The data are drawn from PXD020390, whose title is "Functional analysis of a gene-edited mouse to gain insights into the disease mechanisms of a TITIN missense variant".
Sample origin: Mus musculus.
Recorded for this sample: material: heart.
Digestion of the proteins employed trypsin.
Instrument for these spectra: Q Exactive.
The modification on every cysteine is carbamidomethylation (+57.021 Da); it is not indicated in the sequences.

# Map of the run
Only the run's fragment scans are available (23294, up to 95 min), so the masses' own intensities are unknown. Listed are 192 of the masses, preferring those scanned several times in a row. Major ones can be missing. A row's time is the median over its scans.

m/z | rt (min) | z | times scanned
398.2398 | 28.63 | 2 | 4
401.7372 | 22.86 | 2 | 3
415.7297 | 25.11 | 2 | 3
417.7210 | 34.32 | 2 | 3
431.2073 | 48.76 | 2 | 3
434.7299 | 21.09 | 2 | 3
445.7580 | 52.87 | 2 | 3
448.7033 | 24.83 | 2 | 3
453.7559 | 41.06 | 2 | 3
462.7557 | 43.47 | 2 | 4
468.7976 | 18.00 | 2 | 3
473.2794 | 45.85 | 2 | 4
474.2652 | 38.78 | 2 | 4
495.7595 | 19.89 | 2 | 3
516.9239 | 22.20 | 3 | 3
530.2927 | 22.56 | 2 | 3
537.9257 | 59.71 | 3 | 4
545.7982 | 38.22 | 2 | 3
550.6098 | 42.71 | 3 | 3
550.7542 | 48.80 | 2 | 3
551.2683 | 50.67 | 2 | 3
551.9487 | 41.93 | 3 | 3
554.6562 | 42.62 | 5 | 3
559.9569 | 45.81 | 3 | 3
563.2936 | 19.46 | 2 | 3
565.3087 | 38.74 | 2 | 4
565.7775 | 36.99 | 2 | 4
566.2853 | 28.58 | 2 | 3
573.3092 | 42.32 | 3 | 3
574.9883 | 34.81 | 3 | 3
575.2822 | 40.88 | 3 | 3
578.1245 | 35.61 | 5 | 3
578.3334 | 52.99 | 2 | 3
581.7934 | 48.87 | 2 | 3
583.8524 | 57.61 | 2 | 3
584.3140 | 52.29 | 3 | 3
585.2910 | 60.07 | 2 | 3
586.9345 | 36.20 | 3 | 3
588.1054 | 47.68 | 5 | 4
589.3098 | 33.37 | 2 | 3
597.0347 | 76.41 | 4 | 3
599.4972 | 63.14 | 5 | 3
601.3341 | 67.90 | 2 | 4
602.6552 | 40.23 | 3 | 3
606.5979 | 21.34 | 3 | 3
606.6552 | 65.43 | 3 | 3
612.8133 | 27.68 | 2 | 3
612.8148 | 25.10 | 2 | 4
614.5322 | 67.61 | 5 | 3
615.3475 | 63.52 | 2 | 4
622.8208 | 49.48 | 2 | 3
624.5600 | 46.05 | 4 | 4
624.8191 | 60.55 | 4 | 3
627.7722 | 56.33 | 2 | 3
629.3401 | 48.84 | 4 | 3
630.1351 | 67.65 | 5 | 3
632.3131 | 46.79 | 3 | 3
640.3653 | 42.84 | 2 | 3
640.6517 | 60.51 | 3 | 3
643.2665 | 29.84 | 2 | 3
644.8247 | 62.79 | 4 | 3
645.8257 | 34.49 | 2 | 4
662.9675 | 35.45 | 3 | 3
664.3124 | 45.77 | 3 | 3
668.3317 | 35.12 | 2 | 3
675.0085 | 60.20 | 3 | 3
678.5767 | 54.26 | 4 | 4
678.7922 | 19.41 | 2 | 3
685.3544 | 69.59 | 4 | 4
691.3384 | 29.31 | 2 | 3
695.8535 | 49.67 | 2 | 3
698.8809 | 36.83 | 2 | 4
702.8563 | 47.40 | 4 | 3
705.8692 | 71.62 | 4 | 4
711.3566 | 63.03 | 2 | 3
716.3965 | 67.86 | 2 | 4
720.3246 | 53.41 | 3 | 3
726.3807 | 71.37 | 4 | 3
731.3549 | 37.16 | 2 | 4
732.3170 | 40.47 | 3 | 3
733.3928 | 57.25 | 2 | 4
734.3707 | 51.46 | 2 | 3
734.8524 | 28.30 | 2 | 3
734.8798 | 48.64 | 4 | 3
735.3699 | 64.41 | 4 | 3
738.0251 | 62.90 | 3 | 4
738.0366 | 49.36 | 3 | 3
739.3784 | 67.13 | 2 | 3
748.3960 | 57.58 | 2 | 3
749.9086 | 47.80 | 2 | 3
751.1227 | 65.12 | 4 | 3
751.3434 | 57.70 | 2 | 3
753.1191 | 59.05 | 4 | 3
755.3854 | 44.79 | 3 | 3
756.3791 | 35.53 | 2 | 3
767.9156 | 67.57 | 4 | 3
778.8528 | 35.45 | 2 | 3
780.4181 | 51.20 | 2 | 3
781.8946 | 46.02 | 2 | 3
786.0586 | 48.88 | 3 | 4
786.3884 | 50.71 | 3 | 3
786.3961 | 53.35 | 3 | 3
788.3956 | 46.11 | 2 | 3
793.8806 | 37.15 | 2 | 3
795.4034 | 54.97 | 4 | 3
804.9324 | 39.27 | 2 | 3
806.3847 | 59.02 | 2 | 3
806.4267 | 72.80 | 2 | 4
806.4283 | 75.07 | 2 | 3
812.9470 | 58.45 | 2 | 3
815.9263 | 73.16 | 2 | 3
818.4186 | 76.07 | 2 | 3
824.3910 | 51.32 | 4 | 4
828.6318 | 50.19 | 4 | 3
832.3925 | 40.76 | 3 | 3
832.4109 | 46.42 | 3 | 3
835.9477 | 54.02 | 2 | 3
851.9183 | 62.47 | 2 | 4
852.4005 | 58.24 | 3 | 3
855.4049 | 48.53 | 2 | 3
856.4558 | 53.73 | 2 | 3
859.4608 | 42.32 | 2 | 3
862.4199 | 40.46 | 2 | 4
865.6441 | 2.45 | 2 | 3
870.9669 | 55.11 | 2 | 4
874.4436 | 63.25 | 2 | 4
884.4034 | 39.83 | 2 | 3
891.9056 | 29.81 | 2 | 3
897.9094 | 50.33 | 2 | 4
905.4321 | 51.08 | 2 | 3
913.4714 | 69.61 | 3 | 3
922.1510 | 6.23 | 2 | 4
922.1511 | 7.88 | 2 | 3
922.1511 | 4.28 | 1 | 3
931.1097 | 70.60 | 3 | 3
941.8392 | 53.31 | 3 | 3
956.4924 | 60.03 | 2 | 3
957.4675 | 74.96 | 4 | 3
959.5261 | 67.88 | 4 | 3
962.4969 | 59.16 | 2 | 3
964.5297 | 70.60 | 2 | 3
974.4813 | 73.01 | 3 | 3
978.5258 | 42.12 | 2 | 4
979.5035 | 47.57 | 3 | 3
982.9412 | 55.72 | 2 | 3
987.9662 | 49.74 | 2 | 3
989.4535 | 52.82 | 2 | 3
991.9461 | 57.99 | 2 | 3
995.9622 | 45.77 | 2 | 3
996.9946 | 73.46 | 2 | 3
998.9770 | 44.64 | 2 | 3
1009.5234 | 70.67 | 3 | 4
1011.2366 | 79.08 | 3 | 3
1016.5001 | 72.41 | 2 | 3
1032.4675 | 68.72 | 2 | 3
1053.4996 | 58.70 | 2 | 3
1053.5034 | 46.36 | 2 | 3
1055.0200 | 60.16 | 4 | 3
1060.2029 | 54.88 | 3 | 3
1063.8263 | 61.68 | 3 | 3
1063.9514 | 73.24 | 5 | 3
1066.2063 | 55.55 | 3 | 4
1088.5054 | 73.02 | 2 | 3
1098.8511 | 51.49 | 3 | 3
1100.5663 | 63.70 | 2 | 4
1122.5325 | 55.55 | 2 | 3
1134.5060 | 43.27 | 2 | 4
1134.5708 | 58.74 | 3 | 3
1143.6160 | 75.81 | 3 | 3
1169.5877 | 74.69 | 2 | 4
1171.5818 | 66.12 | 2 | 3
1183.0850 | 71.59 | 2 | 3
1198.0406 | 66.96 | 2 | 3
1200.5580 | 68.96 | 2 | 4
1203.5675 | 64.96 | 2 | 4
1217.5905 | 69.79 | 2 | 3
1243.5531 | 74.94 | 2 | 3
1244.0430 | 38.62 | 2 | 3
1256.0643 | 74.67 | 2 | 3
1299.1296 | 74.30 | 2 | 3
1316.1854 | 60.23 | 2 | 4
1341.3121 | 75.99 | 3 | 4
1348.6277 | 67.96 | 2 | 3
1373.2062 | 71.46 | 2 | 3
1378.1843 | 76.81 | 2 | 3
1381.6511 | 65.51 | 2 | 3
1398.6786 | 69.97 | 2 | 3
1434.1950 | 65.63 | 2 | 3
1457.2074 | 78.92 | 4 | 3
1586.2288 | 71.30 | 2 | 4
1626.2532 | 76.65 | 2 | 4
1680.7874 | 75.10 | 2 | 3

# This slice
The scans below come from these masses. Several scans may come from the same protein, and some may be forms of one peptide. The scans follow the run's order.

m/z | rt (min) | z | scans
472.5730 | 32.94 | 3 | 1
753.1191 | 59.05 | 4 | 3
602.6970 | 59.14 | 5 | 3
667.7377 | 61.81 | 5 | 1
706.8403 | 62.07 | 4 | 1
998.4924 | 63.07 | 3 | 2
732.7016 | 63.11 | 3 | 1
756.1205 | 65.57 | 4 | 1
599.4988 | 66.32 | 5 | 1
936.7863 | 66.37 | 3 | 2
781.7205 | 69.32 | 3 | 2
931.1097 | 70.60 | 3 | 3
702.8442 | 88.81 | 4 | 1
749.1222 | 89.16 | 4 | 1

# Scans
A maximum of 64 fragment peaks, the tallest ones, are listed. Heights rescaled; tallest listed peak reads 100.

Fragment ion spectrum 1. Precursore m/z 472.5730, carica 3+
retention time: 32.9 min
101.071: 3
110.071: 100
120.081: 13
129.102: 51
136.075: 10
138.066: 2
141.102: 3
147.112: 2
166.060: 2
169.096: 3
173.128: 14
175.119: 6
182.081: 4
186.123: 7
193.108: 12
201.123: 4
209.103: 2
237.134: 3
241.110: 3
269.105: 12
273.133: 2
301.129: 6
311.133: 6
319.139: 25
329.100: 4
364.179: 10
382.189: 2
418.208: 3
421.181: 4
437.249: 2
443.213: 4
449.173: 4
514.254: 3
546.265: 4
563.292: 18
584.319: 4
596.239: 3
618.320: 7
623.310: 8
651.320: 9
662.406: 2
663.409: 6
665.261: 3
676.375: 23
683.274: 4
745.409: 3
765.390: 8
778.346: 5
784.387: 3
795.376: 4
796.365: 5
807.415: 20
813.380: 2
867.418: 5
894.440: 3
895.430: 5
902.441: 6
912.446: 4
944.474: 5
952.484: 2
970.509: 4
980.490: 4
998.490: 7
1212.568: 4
Peak annotations: 101.071 (immonium Q) | 110.071 (immonium H) | 120.081 (immonium F) | 136.075 (immonium Y) | 169.096 (b2-NH3+) | 173.128 (internal-SL-CO) | 182.081 (y1+) | 186.123 (b2+) | 201.123 (internal-SL) | 209.103 (internal-AH) | 237.134 (internal-VH) | 301.129 (y2-H2O+) | 319.139 (y2+) | 418.208 (y3+) | 437.249 (internal-SLVH) | 443.213 (b8++) | 514.254 (b5+) | 618.320 (y5+) | 651.320 (b6+) | 765.390 (y6+) | 867.418 (b8-H2O+) | 902.441 (y7+) | 970.509 (a9+) | 980.490 (b9-H2O+) | 998.490 (b9+) | 1212.568 (y10-H2O+)
Interpretation: GKQEAHFSLVHY
Confidence: 99%
Other candidates: none

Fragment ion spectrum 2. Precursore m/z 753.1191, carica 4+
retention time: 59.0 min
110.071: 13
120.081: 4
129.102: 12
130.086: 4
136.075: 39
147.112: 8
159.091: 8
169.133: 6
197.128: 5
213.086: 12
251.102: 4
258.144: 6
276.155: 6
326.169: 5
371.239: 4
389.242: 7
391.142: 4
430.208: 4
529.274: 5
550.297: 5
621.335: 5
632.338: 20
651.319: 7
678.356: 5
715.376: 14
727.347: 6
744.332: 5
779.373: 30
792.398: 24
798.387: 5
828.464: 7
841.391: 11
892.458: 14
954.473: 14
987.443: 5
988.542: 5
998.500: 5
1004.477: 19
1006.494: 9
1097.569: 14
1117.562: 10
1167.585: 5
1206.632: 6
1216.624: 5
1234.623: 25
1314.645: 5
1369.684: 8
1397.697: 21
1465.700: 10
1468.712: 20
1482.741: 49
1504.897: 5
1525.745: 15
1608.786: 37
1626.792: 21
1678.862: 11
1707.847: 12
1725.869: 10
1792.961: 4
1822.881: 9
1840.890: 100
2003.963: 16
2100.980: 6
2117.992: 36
Peak annotations: 110.071 (immonium H) | 120.081 (immonium F) | 129.102 (y1-H2O+) | 130.086 (y1-NH3+) | 136.075 (immonium Y) | 147.112 (y1+) | 159.091 (immonium W) | 258.144 (y2-H2O+) | 276.155 (y2+) | 389.242 (y3+) | 391.142 (internal-M[Oxidation]GW) | 632.338 (y5+) | 651.319 (b6+) | 715.376 (y6-CH4SO+) | 779.373 (y6+) | 798.387 (b7+) | 828.464 (y7-CH4SO+) | 892.458 (y7+) | 998.500 (b9+) | 1006.494 (y8+) | 1097.569 (b10+) | 1206.632 (a11+) | 1216.624 (b11-H2O+) | 1234.623 (b11+) | 1397.697 (b12+) | 1468.712 (b13+) | 1525.745 (b14+) | 1608.786 (b15-H2O+) | 1626.792 (b15+) | 1707.847 (b16-H2O+) | 1725.869 (b16+) | 1822.881 (b17-H2O+) | 1840.890 (b17+) | 2003.963 (b18+) | 2100.980 (b19-NH3+) | 2117.992 (b19+)
Interpretation: GKQEAHFSLVHYAGTVDYNIM[Oxidation]GWLEK
Confidence: 99%
Other candidates: none

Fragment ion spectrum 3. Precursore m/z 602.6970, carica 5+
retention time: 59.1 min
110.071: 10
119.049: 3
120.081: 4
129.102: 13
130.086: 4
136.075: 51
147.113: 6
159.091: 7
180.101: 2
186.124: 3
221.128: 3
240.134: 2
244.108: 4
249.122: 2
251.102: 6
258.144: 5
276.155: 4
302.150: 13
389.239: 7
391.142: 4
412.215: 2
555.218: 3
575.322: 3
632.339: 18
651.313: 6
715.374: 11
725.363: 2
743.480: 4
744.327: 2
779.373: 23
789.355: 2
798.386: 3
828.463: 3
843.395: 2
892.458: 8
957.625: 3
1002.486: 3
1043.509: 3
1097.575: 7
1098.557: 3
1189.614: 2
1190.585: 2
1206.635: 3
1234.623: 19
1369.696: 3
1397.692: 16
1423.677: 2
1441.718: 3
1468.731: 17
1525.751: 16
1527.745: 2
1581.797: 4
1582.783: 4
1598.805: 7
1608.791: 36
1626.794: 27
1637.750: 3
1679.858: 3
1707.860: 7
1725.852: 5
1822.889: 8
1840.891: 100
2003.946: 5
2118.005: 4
Same neutral mass as scan 2, at another charge and at about the same time. Shared peaks include that scan's b18+, b19+, y1+, y2+, y3+, y5+, y6+ and y7+.
Peak annotations: 110.071 (immonium H) | 120.081 (immonium F) | 129.102 (y1-H2O+) | 130.086 (y1-NH3+) | 136.075 (immonium Y) | 147.113 (y1+) | 159.091 (immonium W) | 186.124 (b2+) | 244.108 (internal-GW) | 249.122 (b5-NH3++) | 258.144 (y2-H2O+) | 276.155 (y2+) | 389.239 (y3+) | 391.142 (internal-M[Oxidation]GW) | 412.215 (b11+++) | 575.322 (y4+) | 632.339 (y5+) | 651.313 (b6+) | 715.374 (y6-CH4SO+) | 779.373 (y6+) | 798.386 (b7+) | 828.463 (y7-CH4SO+) | 892.458 (y7+) | 1002.486 (b18++) | 1097.575 (b10+) | 1206.635 (a11+) | 1234.623 (b11+) | 1369.696 (a12+) | 1397.692 (b12+) | 1423.677 (b25-NH3++) | 1468.731 (b13+) | 1525.751 (b14+) | 1598.805 (a15+) | 1608.791 (b15-H2O+) | 1626.794 (b15+) | 1707.860 (b16-H2O+) | 1725.852 (b16+) | 1822.889 (b17-H2O+) | 1840.891 (b17+) | 2003.946 (b18+) | 2118.005 (b19+)
Interpretation: GKQEAHFSLVHYAGTVDYNIM[Oxidation]GWLEK
Confidence: 99%
Other candidates: none

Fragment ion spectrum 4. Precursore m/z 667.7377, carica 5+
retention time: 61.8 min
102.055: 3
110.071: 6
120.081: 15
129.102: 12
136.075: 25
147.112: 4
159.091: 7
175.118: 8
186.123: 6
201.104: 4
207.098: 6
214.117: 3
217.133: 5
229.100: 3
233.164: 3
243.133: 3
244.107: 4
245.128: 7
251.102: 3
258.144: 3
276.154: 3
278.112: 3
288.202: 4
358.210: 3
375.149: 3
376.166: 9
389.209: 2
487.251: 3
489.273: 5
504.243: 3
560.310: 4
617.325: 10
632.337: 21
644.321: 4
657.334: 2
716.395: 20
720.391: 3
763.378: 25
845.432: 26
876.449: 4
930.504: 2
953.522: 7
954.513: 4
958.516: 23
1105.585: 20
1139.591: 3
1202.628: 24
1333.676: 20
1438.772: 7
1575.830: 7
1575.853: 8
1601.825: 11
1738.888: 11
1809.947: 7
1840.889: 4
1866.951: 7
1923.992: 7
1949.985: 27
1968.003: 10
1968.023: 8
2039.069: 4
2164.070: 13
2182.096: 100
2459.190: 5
Compared with scan 3, the neutral mass is about 325.20 Da heavier. Recurring here: scan 3's y1+, y2+ and y5+.
Peak annotations: 102.055 (immonium E) | 110.071 (immonium H) | 120.081 (immonium F) | 129.102 (y1-H2O+) | 136.075 (immonium Y) | 147.112 (y1+) | 159.091 (immonium W) | 186.123 (a2+) | 214.117 (b2+) | 243.133 (internal-LE) | 244.107 (internal-GW) | 258.144 (y2-H2O+) | 276.154 (y2+) | 278.112 (internal-YN) | 375.149 (internal-MGW) | 632.337 (y5+) | 763.378 (y6+) | 1139.591 (b10+) | 1438.772 (b13+) | 1575.830 (b14+) | 1738.888 (b15+) | 1809.947 (b16+) | 1866.951 (b17+) | 1949.985 (b18-H2O+) | 1968.003 (b18+) | 2164.070 (b20-H2O+) | 2182.096 (b20+) | 2459.190 (b22+)
Interpretation: NVKGKQEAHFSLVHYAGTVDYNIMGWLEK
Confidence: 99%
Other candidates: none

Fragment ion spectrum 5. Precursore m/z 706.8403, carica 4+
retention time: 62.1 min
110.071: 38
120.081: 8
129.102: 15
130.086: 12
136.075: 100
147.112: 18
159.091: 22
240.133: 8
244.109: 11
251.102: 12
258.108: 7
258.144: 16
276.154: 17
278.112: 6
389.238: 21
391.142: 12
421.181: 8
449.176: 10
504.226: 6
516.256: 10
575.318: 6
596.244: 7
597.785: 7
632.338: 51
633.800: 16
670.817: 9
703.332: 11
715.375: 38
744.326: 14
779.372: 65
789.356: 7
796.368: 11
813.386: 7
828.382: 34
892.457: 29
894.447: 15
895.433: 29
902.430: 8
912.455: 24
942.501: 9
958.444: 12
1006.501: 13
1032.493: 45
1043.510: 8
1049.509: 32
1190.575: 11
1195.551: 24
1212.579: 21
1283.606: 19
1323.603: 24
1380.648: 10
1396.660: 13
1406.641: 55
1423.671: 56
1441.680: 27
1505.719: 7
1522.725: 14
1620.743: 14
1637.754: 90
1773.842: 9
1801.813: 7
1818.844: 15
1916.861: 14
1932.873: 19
Against scan 2, this peptide measures about 185.12 Da lighter. The peaks in common include that scan's y1+, y2+, y3+, y5+, y6+, y7+ and y8+. Shifted by that mass: that scan's b9+ to 813.386 (b7+ here), b10+ to 912.455 (b8+ here), b11+ to 1049.509 (b9+ here), b12+ to 1212.579 (b10+ here), b13+ to 1283.606 (b11+ here).
Peak annotations: 110.071 (immonium H) | 120.081 (immonium F) | 129.102 (y1-H2O+) | 130.086 (y1-NH3+) | 136.075 (immonium Y) | 147.112 (y1+) | 159.091 (immonium W) | 244.109 (internal-GW) | 258.108 (b2+) | 258.144 (y2-H2O+) | 276.154 (y2+) | 278.112 (internal-YN) | 389.238 (y3+) | 391.142 (internal-M[Oxidation]GW) | 449.176 (b4-NH3+) | 504.226 (internal-IM[Oxidation]GW) | 516.256 (b9-H2O++) | 575.318 (y4+) | 596.244 (b5-NH3+) | 597.785 (b10-H2O++) | 632.338 (y5+) | 633.800 (b11-NH3++) | 670.817 (b12++) | 715.375 (y6-CH4SO+) | 779.372 (y6+) | 813.386 (b7+) | 892.457 (y7+) | 894.447 (b8-H2O+) | 895.433 (b8-NH3+) | 912.455 (b8+) | 942.501 (y8-CH4SO+) | 1006.501 (y8+) | 1032.493 (b9-NH3+) | 1049.509 (b9+) | 1195.551 (b10-NH3+) | 1212.579 (b10+) | 1283.606 (b11+) | 1323.603 (b12-NH3+) | 1423.671 (b13-H2O+) | 1441.680 (b13+) | 1522.725 (b14-H2O+) | 1637.754 (b15-H2O+) | 1801.813 (b16-NH3+) | 1818.844 (b16+) | 1932.873 (b17+)
Interpretation: QEAHFSLVHYAGTVDYNIM[Oxidation]GWLEK
Confidence: 99%
Other candidates: none

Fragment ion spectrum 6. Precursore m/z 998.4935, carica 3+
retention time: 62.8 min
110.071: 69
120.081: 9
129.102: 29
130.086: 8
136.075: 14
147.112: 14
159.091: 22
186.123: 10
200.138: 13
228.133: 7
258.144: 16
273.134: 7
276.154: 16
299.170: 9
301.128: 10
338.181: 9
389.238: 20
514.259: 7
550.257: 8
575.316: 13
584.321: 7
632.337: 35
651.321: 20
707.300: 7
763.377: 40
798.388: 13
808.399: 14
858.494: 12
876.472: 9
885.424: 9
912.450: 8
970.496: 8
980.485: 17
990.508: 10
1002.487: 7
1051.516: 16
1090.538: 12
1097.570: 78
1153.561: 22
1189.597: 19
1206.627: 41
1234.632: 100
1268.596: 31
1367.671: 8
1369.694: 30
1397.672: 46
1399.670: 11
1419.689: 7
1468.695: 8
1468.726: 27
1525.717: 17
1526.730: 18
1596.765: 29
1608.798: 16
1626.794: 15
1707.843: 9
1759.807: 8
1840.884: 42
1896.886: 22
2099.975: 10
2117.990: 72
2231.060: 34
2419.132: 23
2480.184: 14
Relative to scan 2, this peptide measures about 15.99 Da lighter. Recurring here: that scan's b13+, b15+, b17+, b19+, y1+, y2+, y3+ and y5+. Shifted by that mass: scan 2's y6+ to 763.377, y7+ to 876.472, y8+ to 990.508.
Peak annotations: 110.071 (immonium H) | 120.081 (immonium F) | 129.102 (y1-H2O+) | 130.086 (y1-NH3+) | 136.075 (immonium Y) | 147.112 (y1+) | 159.091 (immonium W) | 186.123 (b2+) | 200.138 (internal-NI-CO) | 228.133 (internal-NI) | 258.144 (y2-H2O+) | 273.134 (internal-HY-CO) | 276.154 (y2+) | 301.128 (internal-HY) | 389.238 (y3+) | 514.259 (b5+) | 575.316 (y4+) | 632.337 (y5+) | 651.321 (b6+) | 763.377 (y6+) | 798.388 (b7+) | 876.472 (y7+) | 885.424 (b8+) | 912.450 (b17-NH3++) | 980.485 (b9-H2O+) | 990.508 (y8+) | 1002.487 (b18++) | 1097.570 (b10+) | 1153.561 (y9+) | 1206.627 (a11+) | 1234.632 (b11+) | 1268.596 (y10+) | 1367.671 (y11+) | 1369.694 (a12+) | 1397.672 (b12+) | 1468.726 (b13+) | 1525.717 (y13+) | 1526.730 (y13+ isotope) | 1596.765 (y14+) | 1608.798 (b15-H2O+) | 1626.794 (b15+) | 1707.843 (b16-H2O+) | 1759.807 (y15+) | 1840.884 (b17+) | 1896.886 (y16+) | 2099.975 (b19-H2O+) | 2117.990 (b19+) | 2231.060 (b20+) | 2419.132 (b22+) | 2480.184 (y21+)
Interpretation: GKQEAHFSLVHYAGTVDYNIMGWLEK
Confidence: 99%
Other candidates: none

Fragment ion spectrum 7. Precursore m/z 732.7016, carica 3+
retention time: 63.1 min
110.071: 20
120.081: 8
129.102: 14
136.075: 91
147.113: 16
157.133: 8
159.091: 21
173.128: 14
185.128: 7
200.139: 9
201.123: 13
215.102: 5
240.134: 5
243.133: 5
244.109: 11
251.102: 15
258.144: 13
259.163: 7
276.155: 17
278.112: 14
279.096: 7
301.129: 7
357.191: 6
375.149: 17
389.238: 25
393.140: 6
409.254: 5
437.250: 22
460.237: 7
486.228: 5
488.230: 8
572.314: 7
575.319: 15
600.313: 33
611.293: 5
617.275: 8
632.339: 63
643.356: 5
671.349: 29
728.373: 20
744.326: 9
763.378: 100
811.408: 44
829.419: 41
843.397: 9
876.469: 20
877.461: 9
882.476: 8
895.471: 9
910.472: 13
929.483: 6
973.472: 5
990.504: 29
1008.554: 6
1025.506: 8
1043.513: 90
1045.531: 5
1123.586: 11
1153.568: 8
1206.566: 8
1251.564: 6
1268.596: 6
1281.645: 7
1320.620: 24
Compared with scan 6, the neutral mass is about 797.38 Da lighter. The peaks in common include that scan's y3+, y4+, y5+, y6+, y7+, y8+, y9+ and y10+. Shifted by that mass: that scan's b11+ to 437.250 (b4+ here), b13+ to 671.349 (b6+ here), b15+ to 829.419 (b8+ here), b17+ to 1043.513 (b10+ here), b19+ to 1320.620 (b12+ here).
Peak annotations: 110.071 (immonium H) | 129.102 (y1-H2O+) | 136.075 (immonium Y) | 147.113 (y1+) | 159.091 (immonium W) | 173.128 (a2+) | 201.123 (b2+) | 215.102 (internal-VD) | 243.133 (internal-LE) | 244.109 (internal-GW) | 251.102 (internal-DY-CO) | 258.144 (y2-H2O+) | 276.155 (y2+) | 278.112 (internal-YN) | 279.096 (internal-DY) | 301.129 (internal-HY) | 357.191 (internal-GWL) | 375.149 (internal-MGW) | 389.238 (y3+) | 393.140 (internal-DYN) | 409.254 (a4+) | 437.250 (b4+) | 488.230 (internal-IMGW) | 572.314 (a5+) | 575.319 (y4+) | 600.313 (b5+) | 632.339 (y5+) | 643.356 (a6+) | 671.349 (b6+) | 728.373 (b7+) | 763.378 (y6+) | 811.408 (b8-H2O+) | 829.419 (b8+) | 876.469 (y7+) | 910.472 (b9-H2O+) | 973.472 (y8-NH3+) | 990.504 (y8+) | 1043.513 (b10+) | 1153.568 (y9+) | 1206.566 (b11+) | 1251.564 (y10-NH3+) | 1268.596 (y10+) | 1320.620 (b12+)
Interpretation: SLVHYAGTVDYNIMGWLEK
Confidence: 99%
Other candidates: none

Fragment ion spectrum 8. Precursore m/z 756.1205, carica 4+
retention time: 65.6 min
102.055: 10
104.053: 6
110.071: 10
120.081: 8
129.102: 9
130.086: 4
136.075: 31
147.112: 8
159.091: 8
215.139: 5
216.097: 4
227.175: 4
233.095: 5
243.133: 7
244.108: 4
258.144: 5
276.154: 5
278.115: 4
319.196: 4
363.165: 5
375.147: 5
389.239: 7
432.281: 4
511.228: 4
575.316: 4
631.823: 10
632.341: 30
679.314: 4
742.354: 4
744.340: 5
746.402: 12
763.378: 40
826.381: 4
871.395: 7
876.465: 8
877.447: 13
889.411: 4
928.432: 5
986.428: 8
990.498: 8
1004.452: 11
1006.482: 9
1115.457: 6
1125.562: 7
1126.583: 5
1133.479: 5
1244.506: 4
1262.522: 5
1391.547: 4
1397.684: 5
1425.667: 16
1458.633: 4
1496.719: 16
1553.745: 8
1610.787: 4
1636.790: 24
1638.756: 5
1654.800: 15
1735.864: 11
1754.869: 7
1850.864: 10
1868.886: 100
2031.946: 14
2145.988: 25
Relative to scan 6, this peptide measures about 27.99 Da heavier. Recurring here: that scan's y1+, y2+, y3+, y4+, y5+, y6+, y7+ and y8+. Shifted by that mass: scan 6's b6+ to 679.314, b7+ to 826.381, b10+ to 1125.562, b13+ to 1496.719, b15+ to 1654.800.
Peak annotations: 102.055 (immonium E) | 104.053 (immonium M) | 110.071 (immonium H) | 120.081 (immonium F) | 129.102 (y1-H2O+) | 130.086 (y1-NH3+) | 136.075 (immonium Y) | 147.112 (y1+) | 159.091 (immonium W) | 215.139 (internal-LE-CO) | 243.133 (internal-LE) | 244.108 (internal-GW) | 258.144 (y2-H2O+) | 276.154 (y2+) | 278.115 (internal-YN) | 375.147 (internal-MGW) | 389.239 (y3+) | 575.316 (y4+) | 631.823 (b11++) | 632.341 (y5+) | 679.314 (b6+) | 763.378 (y6+) | 826.381 (b7+) | 876.465 (y7+) | 990.498 (y8+) | 1125.562 (b10+) | 1496.719 (b13+) | 1553.745 (b14+) | 1636.790 (b15-H2O+) | 1654.800 (b15+) | 1735.864 (b16-H2O+) | 1850.864 (b17-H2O+) | 1868.886 (b17+) | 2031.946 (b18+) | 2145.988 (b19+)
Interpretation: [Formyl]-GKQEAHFSLVHYAGTVDYNIMGWLEK
Confidence: 85%
Other candidates: none

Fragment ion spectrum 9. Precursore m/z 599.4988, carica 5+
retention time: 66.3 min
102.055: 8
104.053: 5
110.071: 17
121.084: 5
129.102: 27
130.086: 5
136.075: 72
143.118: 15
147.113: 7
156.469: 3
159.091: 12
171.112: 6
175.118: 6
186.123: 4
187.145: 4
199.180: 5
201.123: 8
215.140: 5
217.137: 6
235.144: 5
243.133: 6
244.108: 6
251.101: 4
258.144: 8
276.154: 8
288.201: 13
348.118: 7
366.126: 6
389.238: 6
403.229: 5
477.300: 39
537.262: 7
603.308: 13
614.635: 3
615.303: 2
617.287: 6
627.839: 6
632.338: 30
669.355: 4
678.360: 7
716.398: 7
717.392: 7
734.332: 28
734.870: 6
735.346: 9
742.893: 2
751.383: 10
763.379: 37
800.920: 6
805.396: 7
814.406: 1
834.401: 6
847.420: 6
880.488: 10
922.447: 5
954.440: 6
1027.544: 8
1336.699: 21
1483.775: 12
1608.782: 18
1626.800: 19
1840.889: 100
The same neutral mass as scan 6, in a different charge state, but 4 min later. Shared peaks include that scan's b2+, b15+, b17+, y1+, y2+, y3+, y5+ and y6+.
Peak annotations: 102.055 (immonium E) | 104.053 (immonium M) | 110.071 (immonium H) | 129.102 (y1-H2O+) | 130.086 (y1-NH3+) | 136.075 (immonium Y) | 147.113 (y1+) | 159.091 (immonium W) | 186.123 (b2+) | 201.123 (internal-SL) | 215.140 (internal-LE-CO) | 243.133 (internal-LE) | 244.108 (internal-GW) | 258.144 (y2-H2O+) | 276.154 (y2+) | 389.238 (y3+) | 632.338 (y5+) | 734.870 (b13++) | 763.379 (y6+) | 805.396 (b15-NH3++) | 1608.782 (b15-H2O+) | 1626.800 (b15+) | 1840.889 (b17+)
Interpretation: GKQEAHFSLVHYAGTVDYNIMGWLEK
Confidence: 90%
Other candidates: none

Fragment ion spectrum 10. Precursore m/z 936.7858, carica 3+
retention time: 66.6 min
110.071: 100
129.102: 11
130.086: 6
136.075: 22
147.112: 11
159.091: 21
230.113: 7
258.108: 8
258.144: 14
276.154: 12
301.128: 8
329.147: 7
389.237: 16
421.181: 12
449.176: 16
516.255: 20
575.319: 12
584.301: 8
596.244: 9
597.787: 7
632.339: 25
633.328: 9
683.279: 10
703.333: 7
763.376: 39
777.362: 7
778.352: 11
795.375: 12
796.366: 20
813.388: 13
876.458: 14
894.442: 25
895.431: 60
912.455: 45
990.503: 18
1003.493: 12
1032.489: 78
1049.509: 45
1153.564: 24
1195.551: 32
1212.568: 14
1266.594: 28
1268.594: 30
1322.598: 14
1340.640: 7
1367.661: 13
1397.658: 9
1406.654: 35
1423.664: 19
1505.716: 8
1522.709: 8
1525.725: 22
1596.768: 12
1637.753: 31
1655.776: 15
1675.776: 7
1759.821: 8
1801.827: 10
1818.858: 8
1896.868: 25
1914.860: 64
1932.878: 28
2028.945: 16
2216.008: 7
Against scan 5, the neutral mass is about 16.00 Da lighter. Shared peaks include scan 5's b9+, b10+, b17+, y1+, y2+, y3+, y4+ and y5+. Shifted by that mass: scan 5's y6+ to 763.376, y7+ to 876.458, y8+ to 990.503.
Peak annotations: 110.071 (immonium H) | 129.102 (y1-H2O+) | 130.086 (y1-NH3+) | 136.075 (immonium Y) | 147.112 (y1+) | 159.091 (immonium W) | 230.113 (a2+) | 258.108 (b2+) | 258.144 (y2-H2O+) | 276.154 (y2+) | 301.128 (internal-HY) | 329.147 (b3+) | 389.237 (y3+) | 449.176 (b4-NH3+) | 516.255 (b9-H2O++) | 575.319 (y4+) | 596.244 (b5-NH3+) | 597.787 (b10-H2O++) | 632.339 (y5+) | 683.279 (b6-NH3+) | 763.376 (y6+) | 795.375 (b7-H2O+) | 796.366 (b7-NH3+) | 813.388 (b7+) | 876.458 (y7+) | 894.442 (b8-H2O+) | 895.431 (b8-NH3+) | 912.455 (b8+) | 990.503 (y8+) | 1032.489 (b9-NH3+) | 1049.509 (b9+) | 1153.564 (y9+) | 1195.551 (b10-NH3+) | 1212.568 (b10+) | 1266.594 (b11-NH3+) | 1268.594 (y10+) | 1322.598 (b23-H2O++) | 1340.640 (b12+) | 1367.661 (y11+) | 1423.664 (b13-H2O+) | 1525.725 (y13+) | 1596.768 (y14+) | 1637.753 (b15-H2O+) | 1655.776 (b15+) | 1759.821 (y15+) | 1801.827 (b16-NH3+) | 1896.868 (y16+) | 1914.860 (b17-H2O+) | 1932.878 (b17+) | 2028.945 (b18-NH3+) | 2216.008 (b20-H2O+)
Interpretation: QEAHFSLVHYAGTVDYNIMGWLEK
Confidence: 99%
Other candidates: none

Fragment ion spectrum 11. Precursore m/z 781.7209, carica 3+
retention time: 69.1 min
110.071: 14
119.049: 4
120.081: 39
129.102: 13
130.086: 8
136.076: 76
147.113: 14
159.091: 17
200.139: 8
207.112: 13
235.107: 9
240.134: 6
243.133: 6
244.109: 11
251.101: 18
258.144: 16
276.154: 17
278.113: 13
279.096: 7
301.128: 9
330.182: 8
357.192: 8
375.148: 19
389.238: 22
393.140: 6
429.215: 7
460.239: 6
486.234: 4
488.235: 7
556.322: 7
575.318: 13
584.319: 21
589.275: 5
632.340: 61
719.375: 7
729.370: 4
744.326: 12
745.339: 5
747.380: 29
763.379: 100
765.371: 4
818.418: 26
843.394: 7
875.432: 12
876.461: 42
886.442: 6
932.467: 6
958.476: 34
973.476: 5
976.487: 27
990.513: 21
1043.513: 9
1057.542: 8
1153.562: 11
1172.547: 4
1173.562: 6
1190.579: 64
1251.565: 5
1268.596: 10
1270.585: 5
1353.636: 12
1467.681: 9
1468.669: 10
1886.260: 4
Compared with scan 7, the neutral mass is about 147.06 Da heavier. Shared peaks include that scan's y3+, y4+, y5+, y6+, y7+, y8+, y9+ and y10+. Shifted by that mass: that scan's b4+ to 584.319 (b5+ here), b5+ to 747.380 (b6+ here), b6+ to 818.418 (b7+ here), b7+ to 875.432 (b8+ here), b8+ to 976.487 (b9+ here).
Peak annotations: 110.071 (immonium H) | 120.081 (immonium F) | 129.102 (y1-H2O+) | 130.086 (y1-NH3+) | 136.076 (immonium Y) | 147.113 (y1+) | 159.091 (immonium W) | 207.112 (a2+) | 235.107 (b2+) | 243.133 (internal-LE) | 244.109 (internal-GW) | 251.101 (internal-DY-CO) | 258.144 (y2-H2O+) | 276.154 (y2+) | 278.113 (internal-YN) | 279.096 (internal-DY) | 301.128 (internal-HY) | 330.182 (b3-H2O+) | 357.192 (internal-GWL) | 375.148 (internal-MGW) | 389.238 (y3+) | 393.140 (internal-DYN) | 429.215 (b8-H2O++) | 486.234 (internal-GWLE) | 488.235 (internal-IMGW) | 556.322 (a5+) | 575.318 (y4+) | 584.319 (b5+) | 632.340 (y5+) | 729.370 (b6-H2O+) | 747.380 (b6+) | 763.379 (y6+) | 818.418 (b7+) | 875.432 (b8+) | 876.461 (y7+) | 958.476 (b9-H2O+) | 973.476 (y8-NH3+) | 976.487 (b9+) | 990.513 (y8+) | 1057.542 (b10-H2O+) | 1153.562 (y9+) | 1190.579 (b11+) | 1251.565 (y10-NH3+) | 1268.596 (y10+) | 1353.636 (b12+) | 1467.681 (b13+)
Interpretation: FSLVHYAGTVDYNIMGWLEK
Confidence: 99%
Other candidates: none

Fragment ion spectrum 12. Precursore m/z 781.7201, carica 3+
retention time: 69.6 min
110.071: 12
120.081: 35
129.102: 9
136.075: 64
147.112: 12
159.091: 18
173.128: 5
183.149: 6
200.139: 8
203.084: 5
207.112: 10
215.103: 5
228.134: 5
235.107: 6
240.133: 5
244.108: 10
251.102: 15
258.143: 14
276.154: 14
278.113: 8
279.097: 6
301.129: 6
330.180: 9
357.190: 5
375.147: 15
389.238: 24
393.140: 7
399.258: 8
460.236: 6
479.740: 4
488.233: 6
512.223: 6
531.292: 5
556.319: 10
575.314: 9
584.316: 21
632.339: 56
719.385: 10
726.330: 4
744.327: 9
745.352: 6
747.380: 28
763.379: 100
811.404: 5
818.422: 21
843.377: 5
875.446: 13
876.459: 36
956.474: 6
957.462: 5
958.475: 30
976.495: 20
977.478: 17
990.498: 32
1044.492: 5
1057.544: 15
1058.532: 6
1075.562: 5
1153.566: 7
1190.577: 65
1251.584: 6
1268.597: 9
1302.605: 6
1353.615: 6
Same precursor as scan 11 and at about the same time. Shared peaks include that scan's y3+, y4+, y5+, y6+, y7+, y8+, y9+ and y10+.
Peak annotations: 110.071 (immonium H) | 120.081 (immonium F) | 129.102 (y1-H2O+) | 136.075 (immonium Y) | 147.112 (y1+) | 159.091 (immonium W) | 200.139 (internal-NI-CO) | 207.112 (a2+) | 215.103 (internal-VD) | 228.134 (internal-NI) | 235.107 (b2+) | 244.108 (internal-GW) | 251.102 (internal-DY-CO) | 258.143 (y2-H2O+) | 276.154 (y2+) | 278.113 (internal-YN) | 279.097 (internal-DY) | 301.129 (internal-HY) | 330.180 (b3-H2O+) | 357.190 (internal-GWL) | 375.147 (internal-MGW) | 389.238 (y3+) | 393.140 (internal-DYN) | 479.740 (b9-H2O++) | 488.233 (internal-IMGW) | 556.319 (a5+) | 575.314 (y4+) | 584.316 (b5+) | 632.339 (y5+) | 719.385 (a6+) | 747.380 (b6+) | 763.379 (y6+) | 818.422 (b7+) | 875.446 (b8+) | 876.459 (y7+) | 958.475 (b9-H2O+) | 976.495 (b9+) | 990.498 (y8+) | 1057.544 (b10-H2O+) | 1075.562 (b10+) | 1153.566 (y9+) | 1190.577 (b11+) | 1251.584 (y10-NH3+) | 1268.597 (y10+)
Interpretation: FSLVHYAGTVDYNIMGWLEK
Confidence: 99%
Other candidates: none

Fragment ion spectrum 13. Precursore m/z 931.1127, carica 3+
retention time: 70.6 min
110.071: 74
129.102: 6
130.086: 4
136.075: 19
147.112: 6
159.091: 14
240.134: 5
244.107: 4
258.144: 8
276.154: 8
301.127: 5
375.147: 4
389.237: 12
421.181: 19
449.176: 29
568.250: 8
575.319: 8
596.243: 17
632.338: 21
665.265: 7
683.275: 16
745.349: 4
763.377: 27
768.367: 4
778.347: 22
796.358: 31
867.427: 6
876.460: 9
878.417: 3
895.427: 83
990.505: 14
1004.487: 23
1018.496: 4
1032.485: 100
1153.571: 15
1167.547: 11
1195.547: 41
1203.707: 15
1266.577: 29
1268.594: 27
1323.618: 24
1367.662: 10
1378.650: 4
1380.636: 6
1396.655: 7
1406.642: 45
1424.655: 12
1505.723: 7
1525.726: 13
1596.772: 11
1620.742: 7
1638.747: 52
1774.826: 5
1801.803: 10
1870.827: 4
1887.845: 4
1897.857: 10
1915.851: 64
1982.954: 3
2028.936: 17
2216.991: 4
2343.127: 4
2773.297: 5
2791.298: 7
Against scan 10, this peptide measures about 17.02 Da lighter. Recurring here: that scan's y6+, y7+, y8+, y9+, y10+, y11+, y13+ and y14+. Shifted by that mass: scan 10's b7+ to 796.358, b8+ to 895.427, b9+ to 1032.485, b10+ to 1195.547, b15+ to 1638.747.
Peak annotations: 110.071 (immonium H) | 129.102 (y1-H2O+) | 130.086 (y1-NH3+) | 136.075 (immonium Y) | 147.112 (y1+) | 159.091 (immonium W) | 244.107 (internal-GW) | 258.144 (y2-H2O+) | 276.154 (y2+) | 301.127 (internal-HY) | 375.147 (internal-MGW) | 389.237 (y3+) | 421.181 (a4+) | 449.176 (b4+) | 568.250 (a5+) | 575.319 (y4+) | 596.243 (b5+) | 632.338 (y5+) | 665.265 (b6-H2O+) | 683.275 (b6+) | 763.377 (y6+) | 768.367 (a7+) | 778.347 (b7-H2O+) | 796.358 (b7+) | 867.427 (a8+) | 876.460 (y7+) | 895.427 (b8+) | 990.505 (y8+) | 1004.487 (a9+) | 1032.485 (b9+) | 1153.571 (y9+) | 1167.547 (a10+) | 1195.547 (b10+) | 1266.577 (b11+) | 1268.594 (y10+) | 1367.662 (y11+) | 1396.655 (a13+) | 1406.642 (b13-H2O+) | 1424.655 (b13+) | 1505.723 (b14-H2O+) | 1525.726 (y13+) | 1596.772 (y14+) | 1620.742 (b15-H2O+) | 1638.747 (b15+) | 1801.803 (b16+) | 1887.845 (a17+) | 1897.857 (b17-H2O+) | 1915.851 (b17+) | 2028.936 (b18+) | 2216.991 (b20+) | 2343.127 (y20+) | 2791.298 (p+)
Interpretation: [Gln->pyro-Glu]-QEAHFSLVHYAGTVDYNIMGWLEK
Confidence: 99%
Other candidates: none

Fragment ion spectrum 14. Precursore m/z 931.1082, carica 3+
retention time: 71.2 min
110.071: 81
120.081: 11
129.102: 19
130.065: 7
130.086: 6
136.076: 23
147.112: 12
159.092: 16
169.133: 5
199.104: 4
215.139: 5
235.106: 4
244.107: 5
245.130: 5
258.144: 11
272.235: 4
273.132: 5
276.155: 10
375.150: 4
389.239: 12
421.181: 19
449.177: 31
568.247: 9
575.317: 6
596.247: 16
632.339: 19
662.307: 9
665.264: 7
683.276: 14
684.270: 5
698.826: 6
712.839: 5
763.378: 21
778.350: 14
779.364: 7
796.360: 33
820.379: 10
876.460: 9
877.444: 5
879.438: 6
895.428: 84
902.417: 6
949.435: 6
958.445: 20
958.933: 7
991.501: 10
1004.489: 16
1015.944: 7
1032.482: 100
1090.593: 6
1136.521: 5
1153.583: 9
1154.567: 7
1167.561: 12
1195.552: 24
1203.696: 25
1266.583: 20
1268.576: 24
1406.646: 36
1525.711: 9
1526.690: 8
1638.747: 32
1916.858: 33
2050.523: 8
The same precursor as scan 13. The peaks in common include that scan's b15+, y1+, y2+, y3+, y4+, y5+, y6+ and y7+.
Peak annotations: 110.071 (immonium H) | 120.081 (immonium F) | 129.102 (y1-H2O+) | 130.086 (y1-NH3+) | 136.076 (immonium Y) | 147.112 (y1+) | 159.092 (immonium W) | 235.106 (internal-FS) | 244.107 (internal-GW) | 245.130 (internal-IM) | 258.144 (y2-H2O+) | 276.155 (y2+) | 375.150 (internal-MGW) | 389.239 (y3+) | 421.181 (a4+) | 449.177 (b4+) | 568.247 (a5+) | 575.317 (y4+) | 596.247 (b5+) | 632.339 (y5+) | 662.307 (b12++) | 665.264 (b6-H2O+) | 683.276 (b6+) | 712.839 (b13++) | 763.378 (y6+) | 778.350 (b7-H2O+) | 796.360 (b7+) | 876.460 (y7+) | 895.428 (b8+) | 949.435 (b17-H2O++) | 1004.489 (a9+) | 1032.482 (b9+) | 1167.561 (a10+) | 1195.552 (b10+) | 1266.583 (b11+) | 1406.646 (b13-H2O+) | 1638.747 (b15+)
Interpretation: [Gln->pyro-Glu]-QEAHFSLVHYAGTVDYNIMGWLEK
Confidence: 99%
Other candidates: none

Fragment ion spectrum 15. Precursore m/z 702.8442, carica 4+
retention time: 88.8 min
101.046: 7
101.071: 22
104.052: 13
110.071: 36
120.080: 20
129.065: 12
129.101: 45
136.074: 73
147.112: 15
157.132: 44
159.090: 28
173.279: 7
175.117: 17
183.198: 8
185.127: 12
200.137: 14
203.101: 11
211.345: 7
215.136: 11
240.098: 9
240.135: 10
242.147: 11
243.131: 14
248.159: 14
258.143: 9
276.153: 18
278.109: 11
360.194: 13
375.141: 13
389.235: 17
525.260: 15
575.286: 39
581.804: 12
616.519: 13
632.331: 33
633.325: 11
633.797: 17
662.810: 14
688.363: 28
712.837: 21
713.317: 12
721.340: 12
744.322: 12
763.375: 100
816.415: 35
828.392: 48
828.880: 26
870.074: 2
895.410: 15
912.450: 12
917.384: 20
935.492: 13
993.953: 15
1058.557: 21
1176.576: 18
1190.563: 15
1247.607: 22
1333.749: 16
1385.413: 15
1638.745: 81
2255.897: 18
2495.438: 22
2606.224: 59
Same neutral mass as scan 10, in a different charge state, but 22 min later. The peaks in common include scan 10's b8+, y1+, y2+, y3+, y5+ and y6+.
Peak annotations: 101.071 (a1+) | 104.052 (immonium M) | 110.071 (immonium H) | 120.080 (immonium F) | 129.065 (internal-AG) | 129.101 (y1-H2O+) | 136.074 (immonium Y) | 147.112 (y1+) | 159.090 (immonium W) | 215.136 (internal-LE-CO) | 240.098 (b2-H2O+) | 243.131 (internal-LE) | 258.143 (y2-H2O+) | 276.153 (y2+) | 278.109 (internal-YN) | 389.235 (y3+) | 525.260 (b9++) | 632.331 (y5+) | 633.797 (b11-NH3++) | 712.837 (b13-NH3++) | 721.340 (b13++) | 763.375 (y6+) | 828.392 (b15++) | 895.410 (b8-NH3+) | 912.450 (b8+) | 1638.745 (b15-NH3+)
Interpretation: QEAHFSLVHYAGTVDYNIMGWLEK
Confidence: 90%
Other candidates: none

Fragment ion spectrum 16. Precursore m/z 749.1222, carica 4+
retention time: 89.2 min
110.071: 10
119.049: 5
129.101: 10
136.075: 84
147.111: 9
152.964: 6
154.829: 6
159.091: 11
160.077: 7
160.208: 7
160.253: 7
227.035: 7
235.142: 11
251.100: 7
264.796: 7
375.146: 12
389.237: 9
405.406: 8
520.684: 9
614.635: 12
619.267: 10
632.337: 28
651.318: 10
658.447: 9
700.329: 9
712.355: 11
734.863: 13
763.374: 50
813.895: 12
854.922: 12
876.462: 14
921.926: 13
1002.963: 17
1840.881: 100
The same neutral mass as scan 6, in a different charge state, but 26 min later. The peaks in common include scan 6's b6+, b17+, y1+, y3+, y5+, y6+ and y7+.
Peak annotations: 110.071 (immonium H) | 129.101 (y1-H2O+) | 136.075 (immonium Y) | 147.111 (y1+) | 159.091 (immonium W) | 375.146 (internal-MGW) | 389.237 (y3+) | 632.337 (y5+) | 651.318 (b6+) | 734.863 (b13++) | 763.374 (y6+) | 813.895 (b15++) | 854.922 (b16-NH3++) | 876.462 (y7+) | 1840.881 (b17+)
Interpretation: GKQEAHFSLVHYAGTVDYNIMGWLEK
Confidence: 90%
Other candidates: none

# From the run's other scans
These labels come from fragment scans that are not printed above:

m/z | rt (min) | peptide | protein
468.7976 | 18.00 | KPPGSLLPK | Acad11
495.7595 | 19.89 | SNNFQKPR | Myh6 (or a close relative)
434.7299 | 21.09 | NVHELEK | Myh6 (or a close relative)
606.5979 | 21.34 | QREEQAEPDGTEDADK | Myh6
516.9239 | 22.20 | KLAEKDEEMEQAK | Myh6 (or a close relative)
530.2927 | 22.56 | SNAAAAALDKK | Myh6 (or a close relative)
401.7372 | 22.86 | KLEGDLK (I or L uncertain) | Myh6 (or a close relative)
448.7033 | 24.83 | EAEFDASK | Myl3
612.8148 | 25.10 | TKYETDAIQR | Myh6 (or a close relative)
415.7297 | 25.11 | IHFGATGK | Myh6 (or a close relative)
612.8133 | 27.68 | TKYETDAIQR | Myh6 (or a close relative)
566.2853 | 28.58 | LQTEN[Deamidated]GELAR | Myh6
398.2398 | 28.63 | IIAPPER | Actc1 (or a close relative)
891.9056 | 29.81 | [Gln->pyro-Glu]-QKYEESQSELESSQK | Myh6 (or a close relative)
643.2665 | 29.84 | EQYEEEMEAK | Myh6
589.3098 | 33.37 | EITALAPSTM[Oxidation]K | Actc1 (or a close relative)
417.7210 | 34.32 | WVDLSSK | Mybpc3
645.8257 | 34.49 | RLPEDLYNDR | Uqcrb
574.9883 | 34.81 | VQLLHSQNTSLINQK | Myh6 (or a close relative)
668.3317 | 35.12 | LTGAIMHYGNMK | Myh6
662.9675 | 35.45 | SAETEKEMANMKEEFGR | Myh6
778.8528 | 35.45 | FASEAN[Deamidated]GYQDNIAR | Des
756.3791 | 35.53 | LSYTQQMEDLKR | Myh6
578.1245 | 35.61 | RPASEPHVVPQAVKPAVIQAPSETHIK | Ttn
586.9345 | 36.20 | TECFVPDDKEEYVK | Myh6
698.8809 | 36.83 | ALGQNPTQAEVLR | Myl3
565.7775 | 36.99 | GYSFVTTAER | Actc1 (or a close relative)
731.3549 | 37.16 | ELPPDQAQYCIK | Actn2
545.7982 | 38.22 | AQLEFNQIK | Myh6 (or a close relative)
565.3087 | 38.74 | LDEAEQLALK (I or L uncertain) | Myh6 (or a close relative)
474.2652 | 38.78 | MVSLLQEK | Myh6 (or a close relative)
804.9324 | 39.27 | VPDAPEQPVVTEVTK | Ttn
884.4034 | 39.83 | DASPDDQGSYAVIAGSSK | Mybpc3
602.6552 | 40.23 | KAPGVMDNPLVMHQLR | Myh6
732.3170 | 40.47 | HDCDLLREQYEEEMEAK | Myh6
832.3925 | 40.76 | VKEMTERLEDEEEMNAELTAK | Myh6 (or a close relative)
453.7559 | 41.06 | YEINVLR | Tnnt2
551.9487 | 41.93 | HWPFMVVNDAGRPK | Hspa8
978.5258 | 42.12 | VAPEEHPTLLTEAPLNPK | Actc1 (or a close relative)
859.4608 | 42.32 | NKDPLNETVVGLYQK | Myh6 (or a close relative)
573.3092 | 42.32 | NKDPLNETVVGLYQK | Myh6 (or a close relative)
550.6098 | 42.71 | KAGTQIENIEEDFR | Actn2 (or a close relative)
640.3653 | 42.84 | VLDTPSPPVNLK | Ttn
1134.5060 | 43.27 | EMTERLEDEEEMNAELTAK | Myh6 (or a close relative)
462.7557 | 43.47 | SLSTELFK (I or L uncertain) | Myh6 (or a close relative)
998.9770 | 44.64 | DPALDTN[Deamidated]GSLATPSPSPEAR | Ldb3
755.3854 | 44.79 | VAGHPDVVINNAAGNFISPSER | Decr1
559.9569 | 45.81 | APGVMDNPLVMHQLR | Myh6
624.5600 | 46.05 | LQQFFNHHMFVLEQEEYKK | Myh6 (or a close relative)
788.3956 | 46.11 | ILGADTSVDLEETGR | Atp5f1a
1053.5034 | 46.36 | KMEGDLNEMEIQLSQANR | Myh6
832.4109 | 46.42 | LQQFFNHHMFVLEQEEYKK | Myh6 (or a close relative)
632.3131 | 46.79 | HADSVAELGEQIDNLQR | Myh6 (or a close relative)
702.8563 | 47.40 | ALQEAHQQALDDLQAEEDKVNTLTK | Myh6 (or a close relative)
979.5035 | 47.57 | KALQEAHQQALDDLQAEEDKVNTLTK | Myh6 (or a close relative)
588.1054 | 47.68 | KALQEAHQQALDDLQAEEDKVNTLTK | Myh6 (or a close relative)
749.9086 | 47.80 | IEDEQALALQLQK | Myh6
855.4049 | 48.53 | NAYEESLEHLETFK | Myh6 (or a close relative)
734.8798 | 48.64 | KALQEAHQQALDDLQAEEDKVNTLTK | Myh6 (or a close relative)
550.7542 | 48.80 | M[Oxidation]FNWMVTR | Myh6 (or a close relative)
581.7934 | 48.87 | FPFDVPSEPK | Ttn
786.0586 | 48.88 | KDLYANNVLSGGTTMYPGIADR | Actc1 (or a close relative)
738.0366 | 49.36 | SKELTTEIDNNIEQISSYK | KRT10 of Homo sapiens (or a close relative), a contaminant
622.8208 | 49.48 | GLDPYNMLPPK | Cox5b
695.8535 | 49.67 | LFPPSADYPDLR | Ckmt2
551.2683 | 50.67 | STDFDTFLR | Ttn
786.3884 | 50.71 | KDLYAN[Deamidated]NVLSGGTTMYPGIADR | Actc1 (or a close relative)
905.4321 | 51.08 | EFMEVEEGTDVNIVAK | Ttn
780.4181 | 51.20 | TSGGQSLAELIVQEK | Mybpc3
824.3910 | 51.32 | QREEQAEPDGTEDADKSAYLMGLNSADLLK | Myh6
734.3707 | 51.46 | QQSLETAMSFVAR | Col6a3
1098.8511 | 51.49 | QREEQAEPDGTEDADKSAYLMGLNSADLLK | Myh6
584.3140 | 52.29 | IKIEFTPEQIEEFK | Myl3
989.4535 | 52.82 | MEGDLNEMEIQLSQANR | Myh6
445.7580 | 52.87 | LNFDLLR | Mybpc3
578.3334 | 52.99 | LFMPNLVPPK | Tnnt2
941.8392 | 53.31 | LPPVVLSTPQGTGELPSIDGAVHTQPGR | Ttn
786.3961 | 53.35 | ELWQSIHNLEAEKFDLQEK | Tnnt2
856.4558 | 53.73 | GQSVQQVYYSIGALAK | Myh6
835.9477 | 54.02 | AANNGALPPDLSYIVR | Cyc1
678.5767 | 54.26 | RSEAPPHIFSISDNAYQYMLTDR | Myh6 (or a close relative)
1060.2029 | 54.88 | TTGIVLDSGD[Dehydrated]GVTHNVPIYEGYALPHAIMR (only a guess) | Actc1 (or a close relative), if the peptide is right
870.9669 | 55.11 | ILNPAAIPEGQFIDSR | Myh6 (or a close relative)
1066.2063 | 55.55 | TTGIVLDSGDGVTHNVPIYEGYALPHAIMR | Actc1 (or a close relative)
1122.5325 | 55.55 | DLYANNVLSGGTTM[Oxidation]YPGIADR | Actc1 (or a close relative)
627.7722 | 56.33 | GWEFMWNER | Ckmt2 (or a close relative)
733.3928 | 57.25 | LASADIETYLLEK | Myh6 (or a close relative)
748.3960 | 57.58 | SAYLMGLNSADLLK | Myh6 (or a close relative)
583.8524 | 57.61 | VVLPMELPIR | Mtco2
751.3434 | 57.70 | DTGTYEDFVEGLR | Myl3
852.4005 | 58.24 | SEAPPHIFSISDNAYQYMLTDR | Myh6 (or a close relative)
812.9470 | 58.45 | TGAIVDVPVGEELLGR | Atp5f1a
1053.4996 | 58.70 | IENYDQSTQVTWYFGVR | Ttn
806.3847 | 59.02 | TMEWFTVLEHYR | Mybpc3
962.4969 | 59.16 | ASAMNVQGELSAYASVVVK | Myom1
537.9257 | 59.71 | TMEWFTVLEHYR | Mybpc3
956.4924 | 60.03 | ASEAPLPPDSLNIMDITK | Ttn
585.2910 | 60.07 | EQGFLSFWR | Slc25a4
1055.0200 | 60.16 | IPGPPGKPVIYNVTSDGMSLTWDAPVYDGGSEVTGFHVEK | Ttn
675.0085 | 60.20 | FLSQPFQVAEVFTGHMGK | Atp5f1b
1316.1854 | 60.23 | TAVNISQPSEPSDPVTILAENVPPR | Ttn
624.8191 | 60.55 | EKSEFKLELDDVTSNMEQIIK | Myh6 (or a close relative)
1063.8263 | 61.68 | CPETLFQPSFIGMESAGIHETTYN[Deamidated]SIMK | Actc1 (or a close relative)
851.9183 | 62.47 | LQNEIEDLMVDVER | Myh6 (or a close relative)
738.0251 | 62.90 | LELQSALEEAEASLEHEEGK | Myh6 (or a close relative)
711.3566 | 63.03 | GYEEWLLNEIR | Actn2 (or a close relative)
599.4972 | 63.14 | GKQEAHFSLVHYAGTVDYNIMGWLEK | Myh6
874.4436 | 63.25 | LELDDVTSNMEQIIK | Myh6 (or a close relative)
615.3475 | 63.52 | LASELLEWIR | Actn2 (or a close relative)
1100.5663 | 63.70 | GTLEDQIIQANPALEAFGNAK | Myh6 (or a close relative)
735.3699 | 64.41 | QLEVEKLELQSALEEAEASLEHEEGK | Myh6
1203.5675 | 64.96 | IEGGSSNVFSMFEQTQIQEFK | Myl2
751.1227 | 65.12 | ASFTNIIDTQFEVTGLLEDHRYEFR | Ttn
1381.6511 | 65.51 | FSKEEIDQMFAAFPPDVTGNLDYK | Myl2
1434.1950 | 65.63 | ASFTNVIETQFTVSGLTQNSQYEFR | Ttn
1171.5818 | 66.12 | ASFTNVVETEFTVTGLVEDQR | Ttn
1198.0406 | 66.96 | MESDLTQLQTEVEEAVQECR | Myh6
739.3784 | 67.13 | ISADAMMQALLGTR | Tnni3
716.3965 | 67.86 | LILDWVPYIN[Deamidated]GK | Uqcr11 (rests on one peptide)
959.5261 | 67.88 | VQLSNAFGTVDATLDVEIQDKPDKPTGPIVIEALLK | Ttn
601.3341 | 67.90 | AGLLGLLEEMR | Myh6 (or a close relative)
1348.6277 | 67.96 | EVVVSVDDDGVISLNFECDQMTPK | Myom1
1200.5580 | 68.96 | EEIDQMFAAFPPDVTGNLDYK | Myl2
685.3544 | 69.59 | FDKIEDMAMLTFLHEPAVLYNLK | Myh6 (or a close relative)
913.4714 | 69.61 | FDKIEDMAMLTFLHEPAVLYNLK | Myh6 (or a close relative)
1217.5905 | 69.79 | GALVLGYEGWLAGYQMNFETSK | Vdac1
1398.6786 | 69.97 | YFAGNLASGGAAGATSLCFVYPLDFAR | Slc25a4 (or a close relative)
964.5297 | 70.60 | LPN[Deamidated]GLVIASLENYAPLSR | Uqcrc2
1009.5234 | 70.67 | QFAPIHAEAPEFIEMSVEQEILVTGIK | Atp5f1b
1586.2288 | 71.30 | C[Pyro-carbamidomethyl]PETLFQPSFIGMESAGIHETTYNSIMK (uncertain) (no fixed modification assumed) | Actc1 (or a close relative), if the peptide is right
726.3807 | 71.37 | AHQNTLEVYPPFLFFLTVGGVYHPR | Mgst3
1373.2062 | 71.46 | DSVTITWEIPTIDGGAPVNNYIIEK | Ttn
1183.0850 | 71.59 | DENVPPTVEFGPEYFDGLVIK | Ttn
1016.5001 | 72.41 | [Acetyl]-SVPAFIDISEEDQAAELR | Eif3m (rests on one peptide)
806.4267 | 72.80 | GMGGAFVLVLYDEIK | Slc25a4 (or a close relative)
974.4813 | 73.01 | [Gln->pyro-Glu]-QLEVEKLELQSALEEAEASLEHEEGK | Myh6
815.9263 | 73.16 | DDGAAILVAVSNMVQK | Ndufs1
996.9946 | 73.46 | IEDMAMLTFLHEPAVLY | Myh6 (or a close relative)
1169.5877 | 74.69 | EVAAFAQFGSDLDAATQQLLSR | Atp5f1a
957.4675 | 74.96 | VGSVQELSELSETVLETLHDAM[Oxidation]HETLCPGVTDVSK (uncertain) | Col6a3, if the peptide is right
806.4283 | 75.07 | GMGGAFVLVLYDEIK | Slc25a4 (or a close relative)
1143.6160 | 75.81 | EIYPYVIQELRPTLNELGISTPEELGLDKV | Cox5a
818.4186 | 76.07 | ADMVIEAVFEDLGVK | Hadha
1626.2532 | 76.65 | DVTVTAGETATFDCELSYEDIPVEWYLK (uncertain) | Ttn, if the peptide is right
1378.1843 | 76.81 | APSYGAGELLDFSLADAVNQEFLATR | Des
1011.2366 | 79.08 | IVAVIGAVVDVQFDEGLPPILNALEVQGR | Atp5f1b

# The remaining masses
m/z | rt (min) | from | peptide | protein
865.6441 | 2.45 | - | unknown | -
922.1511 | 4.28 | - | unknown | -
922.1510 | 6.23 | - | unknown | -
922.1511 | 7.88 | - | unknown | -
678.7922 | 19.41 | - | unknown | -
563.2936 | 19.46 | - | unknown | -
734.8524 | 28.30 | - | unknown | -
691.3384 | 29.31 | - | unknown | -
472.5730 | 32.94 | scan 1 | GKQEAHFSLVHY | Myh6 (or a close relative)
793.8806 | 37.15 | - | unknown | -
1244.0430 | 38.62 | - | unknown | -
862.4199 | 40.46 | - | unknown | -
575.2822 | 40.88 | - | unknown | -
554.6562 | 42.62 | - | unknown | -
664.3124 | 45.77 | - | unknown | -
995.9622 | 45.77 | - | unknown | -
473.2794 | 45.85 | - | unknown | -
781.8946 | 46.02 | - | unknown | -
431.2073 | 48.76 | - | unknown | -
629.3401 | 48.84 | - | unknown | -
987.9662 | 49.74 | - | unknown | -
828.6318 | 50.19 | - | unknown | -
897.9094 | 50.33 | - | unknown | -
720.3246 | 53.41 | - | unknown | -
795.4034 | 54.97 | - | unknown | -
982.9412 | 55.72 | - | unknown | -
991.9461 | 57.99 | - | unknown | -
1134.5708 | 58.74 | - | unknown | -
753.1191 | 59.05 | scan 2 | GKQEAHFSLVHYAGTVDYNIM[Oxidation]GWLEK | Myh6
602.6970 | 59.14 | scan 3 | GKQEAHFSLVHYAGTVDYNIM[Oxidation]GWLEK | Myh6
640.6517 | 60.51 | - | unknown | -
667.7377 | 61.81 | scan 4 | NVKGKQEAHFSLVHYAGTVDYNIMGWLEK | Myh6
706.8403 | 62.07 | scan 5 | QEAHFSLVHYAGTVDYNIM[Oxidation]GWLEK | Myh6
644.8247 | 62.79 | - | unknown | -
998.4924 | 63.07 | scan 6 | GKQEAHFSLVHYAGTVDYNIMGWLEK | Myh6
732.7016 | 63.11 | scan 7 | SLVHYAGTVDYNIMGWLEK | Myh6
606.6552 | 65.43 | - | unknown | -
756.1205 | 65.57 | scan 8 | [Formyl]-GKQEAHFSLVHYAGTVDYNIMGWLEK | Myh6
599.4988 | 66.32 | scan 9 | GKQEAHFSLVHYAGTVDYNIMGWLEK | Myh6
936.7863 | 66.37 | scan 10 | QEAHFSLVHYAGTVDYNIMGWLEK | Myh6
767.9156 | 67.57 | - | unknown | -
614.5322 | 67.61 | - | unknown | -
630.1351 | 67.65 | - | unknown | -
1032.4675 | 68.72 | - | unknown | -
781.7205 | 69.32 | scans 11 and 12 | FSLVHYAGTVDYNIMGWLEK | Myh6
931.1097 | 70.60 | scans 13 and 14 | [Gln->pyro-Glu]-QEAHFSLVHYAGTVDYNIMGWLEK | Myh6
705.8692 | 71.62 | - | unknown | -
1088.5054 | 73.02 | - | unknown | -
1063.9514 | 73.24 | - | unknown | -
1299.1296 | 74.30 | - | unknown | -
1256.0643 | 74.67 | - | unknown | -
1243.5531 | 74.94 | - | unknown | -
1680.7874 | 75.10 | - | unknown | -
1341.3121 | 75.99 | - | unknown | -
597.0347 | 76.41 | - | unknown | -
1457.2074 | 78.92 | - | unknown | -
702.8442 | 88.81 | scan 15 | QEAHFSLVHYAGTVDYNIMGWLEK | Myh6
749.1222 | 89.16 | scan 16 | GKQEAHFSLVHYAGTVDYNIMGWLEK | Myh6

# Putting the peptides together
- Scans 1, 2, 3, 4, 5, 6, 7, 8, 9, 10, 11, 12, 13, 14, 15 and 16: 6 peptides of Myosin-6 (Myh6, Q02566). These scans cover residues 569-597 of its 1938 residues. 1 of the peptides could also come from a close relative.